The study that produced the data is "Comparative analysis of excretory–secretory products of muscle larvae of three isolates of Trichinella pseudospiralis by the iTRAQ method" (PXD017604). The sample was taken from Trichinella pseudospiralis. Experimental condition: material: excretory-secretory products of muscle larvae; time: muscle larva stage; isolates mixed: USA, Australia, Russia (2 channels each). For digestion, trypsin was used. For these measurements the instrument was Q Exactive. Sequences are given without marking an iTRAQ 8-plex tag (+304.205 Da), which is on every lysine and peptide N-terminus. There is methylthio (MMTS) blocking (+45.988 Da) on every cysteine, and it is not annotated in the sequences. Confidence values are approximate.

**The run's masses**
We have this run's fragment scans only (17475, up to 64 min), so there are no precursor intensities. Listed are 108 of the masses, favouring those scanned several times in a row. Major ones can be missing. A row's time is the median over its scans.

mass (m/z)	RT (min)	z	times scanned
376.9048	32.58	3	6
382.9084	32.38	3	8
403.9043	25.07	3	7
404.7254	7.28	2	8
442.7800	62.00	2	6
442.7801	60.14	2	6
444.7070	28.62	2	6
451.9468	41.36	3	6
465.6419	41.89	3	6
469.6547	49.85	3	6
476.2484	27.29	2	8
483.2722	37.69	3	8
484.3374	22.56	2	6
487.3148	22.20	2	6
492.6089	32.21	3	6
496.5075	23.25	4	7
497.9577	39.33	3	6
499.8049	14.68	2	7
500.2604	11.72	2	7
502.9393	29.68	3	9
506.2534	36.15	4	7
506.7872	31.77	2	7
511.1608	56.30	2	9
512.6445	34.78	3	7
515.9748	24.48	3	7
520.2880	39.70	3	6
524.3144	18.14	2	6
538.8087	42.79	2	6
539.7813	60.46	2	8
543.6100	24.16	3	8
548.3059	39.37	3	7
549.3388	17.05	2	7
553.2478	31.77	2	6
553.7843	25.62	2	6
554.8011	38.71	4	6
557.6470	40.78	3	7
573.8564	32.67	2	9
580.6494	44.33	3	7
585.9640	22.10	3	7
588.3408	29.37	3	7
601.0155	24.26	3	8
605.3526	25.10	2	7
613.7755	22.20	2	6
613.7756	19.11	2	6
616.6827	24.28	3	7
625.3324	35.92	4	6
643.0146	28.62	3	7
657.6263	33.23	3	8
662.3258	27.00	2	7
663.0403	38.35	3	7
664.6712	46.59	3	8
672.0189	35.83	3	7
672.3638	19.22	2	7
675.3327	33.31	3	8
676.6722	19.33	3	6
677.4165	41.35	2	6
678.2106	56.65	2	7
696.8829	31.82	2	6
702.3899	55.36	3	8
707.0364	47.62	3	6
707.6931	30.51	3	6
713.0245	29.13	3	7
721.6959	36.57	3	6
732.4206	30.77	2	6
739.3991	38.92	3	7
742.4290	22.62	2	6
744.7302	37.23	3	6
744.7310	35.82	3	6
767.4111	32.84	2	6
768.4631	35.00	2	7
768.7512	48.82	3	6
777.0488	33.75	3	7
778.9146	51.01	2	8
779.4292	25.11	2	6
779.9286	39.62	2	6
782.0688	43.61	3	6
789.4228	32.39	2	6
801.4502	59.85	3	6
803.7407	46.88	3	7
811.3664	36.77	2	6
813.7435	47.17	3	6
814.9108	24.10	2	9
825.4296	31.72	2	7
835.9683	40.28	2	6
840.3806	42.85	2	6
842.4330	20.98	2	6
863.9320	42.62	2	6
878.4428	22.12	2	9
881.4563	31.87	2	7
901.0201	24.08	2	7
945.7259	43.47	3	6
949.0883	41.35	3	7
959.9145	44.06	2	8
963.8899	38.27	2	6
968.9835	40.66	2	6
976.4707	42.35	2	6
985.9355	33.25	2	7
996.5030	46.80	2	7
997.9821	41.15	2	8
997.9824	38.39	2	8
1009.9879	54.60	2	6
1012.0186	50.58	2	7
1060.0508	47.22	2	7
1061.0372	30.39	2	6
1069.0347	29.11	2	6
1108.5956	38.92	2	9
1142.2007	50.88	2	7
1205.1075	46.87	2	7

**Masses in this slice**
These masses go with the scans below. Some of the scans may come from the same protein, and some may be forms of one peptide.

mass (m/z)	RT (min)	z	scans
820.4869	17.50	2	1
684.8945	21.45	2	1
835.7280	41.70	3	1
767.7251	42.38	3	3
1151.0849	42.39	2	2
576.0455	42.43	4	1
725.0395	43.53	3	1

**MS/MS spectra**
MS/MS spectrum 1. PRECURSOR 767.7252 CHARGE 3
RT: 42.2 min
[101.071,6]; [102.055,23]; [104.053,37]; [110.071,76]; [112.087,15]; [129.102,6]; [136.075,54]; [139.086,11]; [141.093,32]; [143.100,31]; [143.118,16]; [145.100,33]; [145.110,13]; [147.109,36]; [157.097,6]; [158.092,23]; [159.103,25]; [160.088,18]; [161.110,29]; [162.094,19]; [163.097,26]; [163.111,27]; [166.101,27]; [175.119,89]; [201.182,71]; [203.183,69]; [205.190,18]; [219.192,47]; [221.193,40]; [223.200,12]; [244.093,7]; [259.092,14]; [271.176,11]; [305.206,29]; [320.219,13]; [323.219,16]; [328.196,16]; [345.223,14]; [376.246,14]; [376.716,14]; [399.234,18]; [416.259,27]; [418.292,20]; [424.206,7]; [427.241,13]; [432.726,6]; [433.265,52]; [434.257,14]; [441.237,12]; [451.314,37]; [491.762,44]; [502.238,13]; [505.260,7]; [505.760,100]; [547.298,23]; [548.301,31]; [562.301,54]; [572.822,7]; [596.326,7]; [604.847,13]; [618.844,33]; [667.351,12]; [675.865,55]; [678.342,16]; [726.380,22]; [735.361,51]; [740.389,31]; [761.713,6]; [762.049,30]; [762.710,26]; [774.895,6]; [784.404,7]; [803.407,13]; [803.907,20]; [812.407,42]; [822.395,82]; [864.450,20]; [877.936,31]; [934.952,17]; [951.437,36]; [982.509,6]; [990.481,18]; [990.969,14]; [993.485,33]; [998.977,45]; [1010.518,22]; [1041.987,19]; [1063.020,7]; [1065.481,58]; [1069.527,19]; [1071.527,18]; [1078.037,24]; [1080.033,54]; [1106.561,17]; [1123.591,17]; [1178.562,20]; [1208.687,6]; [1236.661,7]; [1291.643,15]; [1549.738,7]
Peak identities: 175.12 (y1 +R), 345.22 (y3 +GI), 416.26 (y4 +A), 547.30 (y5 +M), 678.34 (y6 +M), 735.36 (y7 +G), 822.40 (y8 +S), 951.44 (y9 +E), 1065.48 (y10 +N), 1178.56 (y11 +L), 1291.64 (y12 +L), 1549.74 (y14 +EE), 934.95 (y16 2+ +YR), 433.27 (b1 +Q), 596.33 (b2 +Y), 376.72 (b3 2+ +R), 441.24 (b4 2+ +E), 1010.52 (b5 +E), 505.76 (b5 2+), 1123.59 (b6 +L), 562.30 (b6 2+), 618.84 (b7 2+ +L), 675.87 (b8 2+ +N), 740.39 (b9 2+ +E), 812.41 (b11 2+ +SG), 877.94 (b12 2+ +M), 158.09 (y1-NH3), 271.18 (y2-NH3), 328.20 (y3-NH3), 399.23 (y4-NH3), 864.45 (b4-NH3), 432.73 (b4-NH3 2+), 993.49 (b5-NH3), 1106.56 (b6-NH3), 667.35 (b8-NH3 2+), 774.90 (b10-H2O 2+), 803.41 (b11-H2O 2+), 803.91 (b11-NH3 2+), 998.98 (b15-NH3 2+), 761.71 (p-H2O 3+), 762.05 (p-NH3 3+), 244.09 (internal NE), 259.09 (internal EE), 101.07 (imm(Q)), 102.06 (imm(E)), 104.05 (imm(M)), 112.09 (imm(R-NH3)), 136.08 (imm(Y))
Proposed peptides:
1. QYREELLNESGMMAGIR	firm
Source protein: 28 kDa excretory/secretory protein (T4A_3044, A0A0V1EWH6)

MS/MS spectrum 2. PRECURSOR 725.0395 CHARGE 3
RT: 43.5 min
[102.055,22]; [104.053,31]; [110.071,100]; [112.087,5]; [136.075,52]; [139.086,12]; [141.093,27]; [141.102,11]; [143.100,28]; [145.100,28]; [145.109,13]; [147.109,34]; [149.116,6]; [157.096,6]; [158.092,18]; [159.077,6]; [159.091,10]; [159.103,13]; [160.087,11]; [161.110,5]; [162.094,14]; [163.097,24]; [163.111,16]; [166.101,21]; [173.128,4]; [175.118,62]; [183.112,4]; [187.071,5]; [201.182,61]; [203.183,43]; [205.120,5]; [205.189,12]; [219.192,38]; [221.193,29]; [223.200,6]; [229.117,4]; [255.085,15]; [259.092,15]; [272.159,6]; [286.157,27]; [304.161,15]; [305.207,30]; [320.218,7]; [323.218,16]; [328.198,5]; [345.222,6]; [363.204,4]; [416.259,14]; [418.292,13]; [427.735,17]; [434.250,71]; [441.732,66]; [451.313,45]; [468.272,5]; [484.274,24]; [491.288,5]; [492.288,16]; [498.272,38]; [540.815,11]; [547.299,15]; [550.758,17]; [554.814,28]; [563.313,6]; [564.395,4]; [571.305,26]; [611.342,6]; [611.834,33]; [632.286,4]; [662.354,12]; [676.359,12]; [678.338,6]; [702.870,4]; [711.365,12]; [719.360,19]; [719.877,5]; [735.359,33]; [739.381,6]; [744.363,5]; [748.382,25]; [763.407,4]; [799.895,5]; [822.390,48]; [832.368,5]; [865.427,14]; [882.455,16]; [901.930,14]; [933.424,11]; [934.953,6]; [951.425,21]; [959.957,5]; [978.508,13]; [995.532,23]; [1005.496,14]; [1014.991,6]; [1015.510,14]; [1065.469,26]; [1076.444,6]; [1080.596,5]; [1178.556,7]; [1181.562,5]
Relative to scan 1, the neutral mass is about 128.06 Da lighter. Recurring here: that scan's y4, y5, y6, y7, y8, y9, y10 and y11. Shifted by that mass, divided by the ion's charge: scan 1's b2 to 468.27 (b1 here), b5 to 882.46 (b4 here), b5 2+ to 441.73 (b4 2+ here), b6 to 995.53 (b5 here), b6 2+ to 498.27 (b5 2+ here).
Peak identities: 175.12 (y1 +R), 345.22 (y3 +GI), 416.26 (y4 +A), 547.30 (y5 +M), 678.34 (y6 +M), 735.36 (y7 +G), 822.39 (y8 +S), 951.43 (y9 +E), 1065.47 (y10 +N), 1178.56 (y11 +L), 468.27 (b1 +Y), 882.46 (b4 +REE), 441.73 (b4 2+), 995.53 (b5 +L), 498.27 (b5 2+), 554.81 (b6 2+ +L), 611.83 (b7 2+ +N), 676.36 (b8 2+ +E), 719.88 (b9 2+ +S), 748.38 (b10 2+ +G), 158.09 (y1-NH3), 328.20 (y3-NH3), 933.42 (y9-H2O), 865.43 (b4-NH3), 978.51 (b5-NH3), 711.37 (b9-NH3 2+), 739.38 (b10-H2O 2+), 719.36 (p-NH3 3+), 102.06 (imm(E)), 104.05 (imm(M)), 112.09 (imm(R-NH3)), 136.08 (imm(Y))
Proposed peptides:
1. YREELLNESGMMAGIR	firm
Source protein: 28 kDa excretory/secretory protein (T4A_3044, A0A0V1EWH6)

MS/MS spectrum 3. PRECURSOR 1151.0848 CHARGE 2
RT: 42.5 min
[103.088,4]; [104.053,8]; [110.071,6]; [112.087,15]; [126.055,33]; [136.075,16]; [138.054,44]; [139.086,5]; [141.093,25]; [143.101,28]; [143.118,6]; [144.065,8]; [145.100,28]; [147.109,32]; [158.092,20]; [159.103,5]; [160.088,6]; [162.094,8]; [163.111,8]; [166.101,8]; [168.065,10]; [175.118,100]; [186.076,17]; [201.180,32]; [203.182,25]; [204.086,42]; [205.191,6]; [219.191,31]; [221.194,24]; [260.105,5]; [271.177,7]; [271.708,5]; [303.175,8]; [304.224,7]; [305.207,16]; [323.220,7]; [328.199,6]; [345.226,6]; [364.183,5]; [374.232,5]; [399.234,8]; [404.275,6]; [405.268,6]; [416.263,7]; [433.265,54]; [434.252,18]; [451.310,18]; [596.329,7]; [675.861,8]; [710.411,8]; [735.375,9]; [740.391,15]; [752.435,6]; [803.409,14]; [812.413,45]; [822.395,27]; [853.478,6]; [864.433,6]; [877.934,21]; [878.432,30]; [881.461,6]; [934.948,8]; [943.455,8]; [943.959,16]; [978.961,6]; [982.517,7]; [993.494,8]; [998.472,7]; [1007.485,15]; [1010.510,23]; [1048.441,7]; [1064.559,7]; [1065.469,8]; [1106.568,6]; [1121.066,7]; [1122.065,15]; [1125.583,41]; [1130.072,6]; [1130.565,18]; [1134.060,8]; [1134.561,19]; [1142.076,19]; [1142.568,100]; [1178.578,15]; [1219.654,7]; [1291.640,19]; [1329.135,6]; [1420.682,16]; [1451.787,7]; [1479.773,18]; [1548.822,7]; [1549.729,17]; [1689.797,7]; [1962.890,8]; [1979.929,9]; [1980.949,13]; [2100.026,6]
The same neutral mass as scan 1, at another charge and at about the same time. Shared peaks include that scan's y4, y7, y8, y10, y11, y12, y14 and y16 2+.
Peak identities: 175.12 (y1 +R), 345.23 (y3 +GI), 416.26 (y4 +A), 735.38 (y7 +GMM), 822.40 (y8 +S), 1065.47 (y10 +NE), 1178.58 (y11 +L), 1291.64 (y12 +L), 1420.68 (y13 +E), 1549.73 (y14 +E), 934.95 (y16 2+ +YR), 433.27 (b1 +Q), 596.33 (b2 +Y), 752.44 (b3 +R), 881.46 (b4 +E), 1010.51 (b5 +E), 675.86 (b8 2+ +LLN), 1479.77 (b9 +E), 740.39 (b9 2+), 812.41 (b11 2+ +SG), 877.93 (b12 2+ +M), 943.46 (b13 2+ +M), 978.96 (b14 2+ +A), 1007.49 (b15 2+ +G), 158.09 (y1-NH3), 271.18 (y2-NH3), 328.20 (y3-NH3), 399.23 (y4-NH3), 1048.44 (y10-NH3), 993.49 (b5-NH3), 1106.57 (b6-NH3), 1219.65 (b7-NH3), 1548.82 (b10-H2O), 803.41 (b11-H2O 2+), 998.47 (b15-H2O 2+), 853.48 (a4), 982.52 (a5), 1142.08 (p-H2O 2+), 1142.57 (p-NH3 2+), 260.11 (internal MAG), 104.05 (imm(M)), 112.09 (imm(R-NH3)), 136.08 (imm(Y)), 878.43 (b12 2+ iso1), 943.96 (b13 2+ iso1)
Proposed peptides:
1. QYREELLNESGMMAGIR	firm
Source protein: 28 kDa excretory/secretory protein (T4A_3044, A0A0V1EWH6)

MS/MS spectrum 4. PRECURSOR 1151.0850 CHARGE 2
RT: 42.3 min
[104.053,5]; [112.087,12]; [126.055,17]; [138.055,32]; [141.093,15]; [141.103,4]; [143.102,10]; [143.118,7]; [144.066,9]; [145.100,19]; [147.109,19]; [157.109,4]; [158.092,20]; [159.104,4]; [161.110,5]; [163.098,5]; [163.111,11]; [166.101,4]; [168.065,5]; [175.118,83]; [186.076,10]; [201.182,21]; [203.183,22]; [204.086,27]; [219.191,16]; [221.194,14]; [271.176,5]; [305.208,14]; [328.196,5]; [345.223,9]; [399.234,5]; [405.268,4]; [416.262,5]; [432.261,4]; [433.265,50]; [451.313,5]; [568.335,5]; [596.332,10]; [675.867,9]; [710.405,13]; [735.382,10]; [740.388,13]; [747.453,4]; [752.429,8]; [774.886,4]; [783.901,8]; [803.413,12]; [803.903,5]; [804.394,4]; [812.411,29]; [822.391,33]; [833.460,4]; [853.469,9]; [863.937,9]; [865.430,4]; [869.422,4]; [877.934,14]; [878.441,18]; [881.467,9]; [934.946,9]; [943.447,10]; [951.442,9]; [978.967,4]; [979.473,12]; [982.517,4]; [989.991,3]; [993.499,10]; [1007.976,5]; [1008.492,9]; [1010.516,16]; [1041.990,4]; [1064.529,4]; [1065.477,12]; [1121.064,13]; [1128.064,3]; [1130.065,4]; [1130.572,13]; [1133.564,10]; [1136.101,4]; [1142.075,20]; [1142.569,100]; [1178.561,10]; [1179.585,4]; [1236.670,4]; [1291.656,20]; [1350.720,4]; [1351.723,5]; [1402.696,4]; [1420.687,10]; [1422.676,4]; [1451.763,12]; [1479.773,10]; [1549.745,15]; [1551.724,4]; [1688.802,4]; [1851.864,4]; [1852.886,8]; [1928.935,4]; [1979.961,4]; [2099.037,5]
The same precursor as scan 3 and at about the same time. The peaks in common include scan 3's y4, y8, y10, y11, y12, y13, y14 and y16 2+.
Peak identities: 175.12 (y1 +R), 345.22 (y3 +GI), 416.26 (y4 +A), 822.39 (y8), 951.44 (y9 +E), 1065.48 (y10 +N), 1178.56 (y11 +L), 1291.66 (y12 +L), 1420.69 (y13 +E), 1549.75 (y14 +E), 934.95 (y16 2+ +YR), 433.27 (b1 +Q), 596.33 (b2 +Y), 752.43 (b3 +R), 881.47 (b4 +E), 1010.52 (b5 +E), 1236.67 (b7 +LL), 1350.72 (b8 +N), 675.87 (b8 2+), 1479.77 (b9 +E), 740.39 (b9 2+), 783.90 (b10 2+ +S), 812.41 (b11 2+ +G), 877.93 (b12 2+ +M), 943.45 (b13 2+ +M), 978.97 (b14 2+ +A), 157.11 (y1-H2O), 158.09 (y1-NH3), 271.18 (y2-NH3), 328.20 (y3-NH3), 399.23 (y4-NH3), 804.39 (y8-H2O), 1402.70 (y13-H2O), 1688.80 (y15-NH3), 1851.86 (y16-NH3), 993.50 (b5-NH3), 774.89 (b10-H2O 2+), 803.41 (b11-H2O 2+), 803.90 (b11-NH3 2+), 869.42 (b12-NH3 2+), 568.34 (a2), 982.52 (a5), 1142.08 (p-H2O 2+), 1142.57 (p-NH3 2+), 104.05 (imm(M)), 112.09 (imm(R-NH3)), 878.44 (b12 2+ iso1), 1351.72 (b8 iso1)
Proposed peptides:
1. QYREELLNESGMMAGIR	firm
Source protein: 28 kDa excretory/secretory protein (T4A_3044, A0A0V1EWH6)

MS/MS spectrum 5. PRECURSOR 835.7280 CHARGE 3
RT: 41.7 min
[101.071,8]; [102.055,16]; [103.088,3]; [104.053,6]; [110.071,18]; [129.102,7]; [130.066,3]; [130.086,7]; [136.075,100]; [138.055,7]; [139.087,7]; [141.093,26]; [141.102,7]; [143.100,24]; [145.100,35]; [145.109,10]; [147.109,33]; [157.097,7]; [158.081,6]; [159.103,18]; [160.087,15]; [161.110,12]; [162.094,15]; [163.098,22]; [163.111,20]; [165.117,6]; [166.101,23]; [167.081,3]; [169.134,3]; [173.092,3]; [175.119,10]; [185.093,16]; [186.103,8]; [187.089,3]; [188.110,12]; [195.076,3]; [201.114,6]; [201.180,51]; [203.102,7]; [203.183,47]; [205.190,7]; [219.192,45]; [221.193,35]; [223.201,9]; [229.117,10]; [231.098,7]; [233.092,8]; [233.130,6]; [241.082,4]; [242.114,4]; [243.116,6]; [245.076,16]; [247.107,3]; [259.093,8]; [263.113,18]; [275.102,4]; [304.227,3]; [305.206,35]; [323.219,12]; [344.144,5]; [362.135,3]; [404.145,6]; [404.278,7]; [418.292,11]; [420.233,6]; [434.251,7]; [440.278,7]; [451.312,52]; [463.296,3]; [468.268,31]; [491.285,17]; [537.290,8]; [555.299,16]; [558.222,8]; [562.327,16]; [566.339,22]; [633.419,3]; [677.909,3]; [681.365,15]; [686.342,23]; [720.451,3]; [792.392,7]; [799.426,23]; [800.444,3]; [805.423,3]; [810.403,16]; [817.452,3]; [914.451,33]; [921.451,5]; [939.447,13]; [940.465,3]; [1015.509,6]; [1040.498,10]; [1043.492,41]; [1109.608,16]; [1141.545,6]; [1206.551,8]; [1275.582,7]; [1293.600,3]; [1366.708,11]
Peak identities: 451.31 (y1 +K), 566.34 (y2 +D), 681.37 (y3 +D), 810.40 (y4 +E), 939.45 (y5 +E), 1040.50 (y6 +T), 1141.55 (y7 +T), 468.27 (b1 +Y), 555.30 (b2 +S), 686.34 (b3 +M), 799.43 (b4 +L), 914.45 (b5 +D), 1043.49 (b6 +E), 1206.55 (b7 +Y), 1293.60 (b8 +S), 792.39 (y4-H2O), 537.29 (b2-H2O), 1275.58 (b8-H2O), 440.28 (a1), 102.06 (imm(E)), 104.05 (imm(M)), 136.08 (imm(Y))
Proposed peptides:
1. YSMLDEYSATTEEDDK	firm
Source protein: 28 kDa excretory/secretory protein (T4A_3044, A0A0V1EWH6)

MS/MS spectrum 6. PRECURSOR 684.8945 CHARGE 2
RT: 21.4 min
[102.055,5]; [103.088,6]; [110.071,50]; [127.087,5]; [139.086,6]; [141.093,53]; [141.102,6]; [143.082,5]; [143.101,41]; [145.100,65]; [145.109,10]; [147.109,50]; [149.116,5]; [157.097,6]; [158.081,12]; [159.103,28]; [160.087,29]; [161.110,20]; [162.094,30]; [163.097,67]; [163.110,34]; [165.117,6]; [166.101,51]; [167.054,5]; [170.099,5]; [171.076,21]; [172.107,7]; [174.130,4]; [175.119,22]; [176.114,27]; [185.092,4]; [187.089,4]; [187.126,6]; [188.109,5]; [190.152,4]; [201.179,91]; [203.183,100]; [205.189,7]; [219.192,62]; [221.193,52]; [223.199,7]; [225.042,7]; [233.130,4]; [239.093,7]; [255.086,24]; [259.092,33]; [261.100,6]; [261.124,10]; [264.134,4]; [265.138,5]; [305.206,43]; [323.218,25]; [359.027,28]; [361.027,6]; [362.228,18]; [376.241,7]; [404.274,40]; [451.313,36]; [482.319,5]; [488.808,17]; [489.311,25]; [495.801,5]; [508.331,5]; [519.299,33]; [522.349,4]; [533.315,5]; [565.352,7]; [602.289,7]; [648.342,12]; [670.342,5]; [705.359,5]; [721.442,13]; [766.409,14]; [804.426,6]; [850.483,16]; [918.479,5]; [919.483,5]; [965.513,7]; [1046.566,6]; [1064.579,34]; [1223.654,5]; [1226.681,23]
Peak identities: 451.31 (y1 +K), 565.35 (y2 +N), 721.44 (y4 +GV), 850.48 (y5 +E), 965.51 (y6 +N[Deamidated]), 404.27 (b1 +V), 519.30 (b2 +N[Deamidated]), 648.34 (b3 +E), 705.36 (b4 +G), 804.43 (b5 +V), 918.48 (b6 +N), 102.06 (imm(E)), 305.21 (cleaved tag), 919.48 (b6 iso1)
Proposed peptides:
1. VN[Deamidated]EGVNK	fair
Source protein: 28 kDa excretory/secretory protein (T4A_3044, A0A0V1EWH6), if the peptide is right

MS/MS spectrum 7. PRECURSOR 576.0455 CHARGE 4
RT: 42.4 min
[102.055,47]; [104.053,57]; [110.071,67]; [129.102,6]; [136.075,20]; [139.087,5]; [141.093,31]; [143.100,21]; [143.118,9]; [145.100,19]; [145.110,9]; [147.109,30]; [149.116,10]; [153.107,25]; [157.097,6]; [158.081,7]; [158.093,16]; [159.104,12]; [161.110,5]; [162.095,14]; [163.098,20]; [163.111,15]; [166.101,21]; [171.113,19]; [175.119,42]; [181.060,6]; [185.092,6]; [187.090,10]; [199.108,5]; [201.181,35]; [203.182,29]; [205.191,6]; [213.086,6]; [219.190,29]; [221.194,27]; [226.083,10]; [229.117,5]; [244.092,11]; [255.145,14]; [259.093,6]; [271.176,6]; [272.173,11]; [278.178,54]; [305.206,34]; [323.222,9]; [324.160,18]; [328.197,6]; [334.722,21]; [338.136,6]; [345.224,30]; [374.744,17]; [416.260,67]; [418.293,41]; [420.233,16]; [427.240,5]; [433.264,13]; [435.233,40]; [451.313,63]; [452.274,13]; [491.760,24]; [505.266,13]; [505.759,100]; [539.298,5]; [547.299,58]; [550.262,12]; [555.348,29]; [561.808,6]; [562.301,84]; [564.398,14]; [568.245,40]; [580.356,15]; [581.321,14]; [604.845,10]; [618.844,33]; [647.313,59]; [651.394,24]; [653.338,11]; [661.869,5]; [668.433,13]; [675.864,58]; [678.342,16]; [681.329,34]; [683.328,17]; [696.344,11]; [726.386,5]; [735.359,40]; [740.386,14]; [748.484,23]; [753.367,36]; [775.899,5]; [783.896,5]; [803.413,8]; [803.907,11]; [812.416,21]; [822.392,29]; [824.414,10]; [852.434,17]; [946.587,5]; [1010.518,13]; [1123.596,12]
Same neutral mass as scan 1, at another charge and at about the same time. The peaks in common include scan 1's b11 2+, y1, y3, y4, y5, y6, y7 and y8.
Peak identities: 175.12 (y1 +R), 345.22 (y3 +GI), 416.26 (y4 +A), 547.30 (y5 +M), 678.34 (y6 +M), 735.36 (y7 +G), 822.39 (y8 +S), 433.26 (b1 +Q), 1010.52 (b5), 505.76 (b5 2+), 1123.60 (b6 +L), 562.30 (b6 2+), 618.84 (b7 2+ +L), 675.86 (b8 2+ +N), 740.39 (b9 2+ +E), 783.90 (b10 2+ +S), 812.42 (b11 2+ +G), 158.09 (y1-NH3), 271.18 (y2-NH3), 328.20 (y3-NH3), 803.41 (b11-H2O 2+), 803.91 (b11-NH3 2+), 102.06 (imm(E)), 104.05 (imm(M)), 136.08 (imm(Y))
Proposed peptides:
1. QYREELLNESGMMAGIR	firm
Source protein: 28 kDa excretory/secretory protein (T4A_3044, A0A0V1EWH6)

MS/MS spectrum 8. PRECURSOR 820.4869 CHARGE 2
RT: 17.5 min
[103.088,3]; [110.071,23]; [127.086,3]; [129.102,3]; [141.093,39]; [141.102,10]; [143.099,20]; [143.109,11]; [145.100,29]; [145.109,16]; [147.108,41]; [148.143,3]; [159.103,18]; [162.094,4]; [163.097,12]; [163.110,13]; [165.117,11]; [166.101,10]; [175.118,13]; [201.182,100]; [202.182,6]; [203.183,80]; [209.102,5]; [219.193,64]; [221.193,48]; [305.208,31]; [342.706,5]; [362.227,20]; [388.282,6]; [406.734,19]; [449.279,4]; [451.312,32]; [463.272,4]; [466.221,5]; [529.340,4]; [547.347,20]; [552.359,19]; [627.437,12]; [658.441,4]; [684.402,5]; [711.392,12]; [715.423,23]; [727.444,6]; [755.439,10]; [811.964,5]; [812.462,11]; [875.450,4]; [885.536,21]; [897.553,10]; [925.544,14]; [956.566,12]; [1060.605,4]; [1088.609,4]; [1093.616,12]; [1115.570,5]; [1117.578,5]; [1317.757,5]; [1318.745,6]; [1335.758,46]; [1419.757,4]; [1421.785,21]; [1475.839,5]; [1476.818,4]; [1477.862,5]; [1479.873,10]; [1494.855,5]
Peak identities: none made
Proposed peptides: no peptide assigned

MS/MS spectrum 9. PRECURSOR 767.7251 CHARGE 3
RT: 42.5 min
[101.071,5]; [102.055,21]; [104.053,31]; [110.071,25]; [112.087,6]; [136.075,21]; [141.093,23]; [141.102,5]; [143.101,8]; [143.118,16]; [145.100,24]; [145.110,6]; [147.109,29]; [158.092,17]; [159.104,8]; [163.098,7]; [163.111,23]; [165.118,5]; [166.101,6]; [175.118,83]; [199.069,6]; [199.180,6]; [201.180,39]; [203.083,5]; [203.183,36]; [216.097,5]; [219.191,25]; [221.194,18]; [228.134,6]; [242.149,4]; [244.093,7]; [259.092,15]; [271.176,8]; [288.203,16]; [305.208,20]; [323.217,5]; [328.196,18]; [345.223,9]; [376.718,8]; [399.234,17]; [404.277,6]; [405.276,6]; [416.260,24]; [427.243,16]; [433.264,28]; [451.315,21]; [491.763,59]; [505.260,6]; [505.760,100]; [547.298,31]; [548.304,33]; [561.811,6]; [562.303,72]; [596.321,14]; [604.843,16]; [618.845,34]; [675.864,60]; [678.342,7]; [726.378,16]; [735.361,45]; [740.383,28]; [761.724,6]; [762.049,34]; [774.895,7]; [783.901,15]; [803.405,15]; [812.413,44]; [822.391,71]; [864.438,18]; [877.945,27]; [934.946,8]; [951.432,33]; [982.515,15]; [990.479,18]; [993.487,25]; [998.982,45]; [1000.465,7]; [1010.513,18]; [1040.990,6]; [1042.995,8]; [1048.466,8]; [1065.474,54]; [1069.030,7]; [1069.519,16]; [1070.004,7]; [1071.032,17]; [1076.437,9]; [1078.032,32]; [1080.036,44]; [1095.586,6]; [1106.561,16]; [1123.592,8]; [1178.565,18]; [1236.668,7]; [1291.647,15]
The same precursor as scan 1 and at about the same time. Shared peaks include that scan's y6, y7, y8, y9, y10, y11, y12 and y16 2+.
Peak identities: 175.12 (y1 +R), 288.20 (y2 +I), 345.22 (y3 +G), 416.26 (y4 +A), 547.30 (y5 +M), 678.34 (y6 +M), 735.36 (y7 +G), 822.39 (y8 +S), 951.43 (y9 +E), 1065.47 (y10 +N), 1178.57 (y11 +L), 1291.65 (y12 +L), 934.95 (y16 2+), 433.26 (b1 +Q), 376.72 (b3 2+ +YR), 1010.51 (b5 +EE), 505.76 (b5 2+), 1123.59 (b6 +L), 562.30 (b6 2+), 1236.67 (b7 +L), 618.85 (b7 2+), 675.86 (b8 2+ +N), 740.38 (b9 2+ +E), 783.90 (b10 2+ +S), 812.41 (b11 2+ +G), 158.09 (y1-NH3), 271.18 (y2-NH3), 328.20 (y3-NH3), 399.23 (y4-NH3), 864.44 (b4-NH3), 993.49 (b5-NH3), 1106.56 (b6-NH3), 774.90 (b10-H2O 2+), 803.41 (b11-H2O 2+), 998.98 (b15-NH3 2+), 405.28 (a1), 982.52 (a5), 761.72 (p-H2O 3+), 762.05 (p-NH3 3+), 203.08 (internal MA), 216.10 (internal NE-CO), 228.13 (internal LN), 242.15 (internal AGI), 244.09 (internal NE), 259.09 (internal EE), 101.07 (imm(Q)), 102.06 (imm(E)), 104.05 (imm(M)), 112.09 (imm(R-NH3)), 136.08 (imm(Y))
Proposed peptides:
1. QYREELLNESGMMAGIR	firm
Source protein: 28 kDa excretory/secretory protein (T4A_3044, A0A0V1EWH6)

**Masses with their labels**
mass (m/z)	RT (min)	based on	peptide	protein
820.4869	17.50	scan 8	no label	-
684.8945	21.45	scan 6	VN[Deamidated]EGVNK (uncertain)	28 kDa excretory/secretory protein (A0A0V1EWH6), if the peptide is right
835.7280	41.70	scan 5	YSMLDEYSATTEEDDK	28 kDa excretory/secretory protein (A0A0V1EWH6)
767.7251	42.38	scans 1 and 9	QYREELLNESGMMAGIR	28 kDa excretory/secretory protein (A0A0V1EWH6)
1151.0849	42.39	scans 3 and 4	QYREELLNESGMMAGIR	28 kDa excretory/secretory protein (A0A0V1EWH6)
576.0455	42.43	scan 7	QYREELLNESGMMAGIR	28 kDa excretory/secretory protein (A0A0V1EWH6)
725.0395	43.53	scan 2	YREELLNESGMMAGIR	28 kDa excretory/secretory protein (A0A0V1EWH6)

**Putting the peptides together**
- Scans 1, 2, 3, 4, 5, 7 and 9: 3 peptides of 28 kDa excretory/secretory protein (T4A_3044, A0A0V1EWH6). These scans cover residues 144-160 and 170-185 of its 261 residues. Scan 6 may belong here too.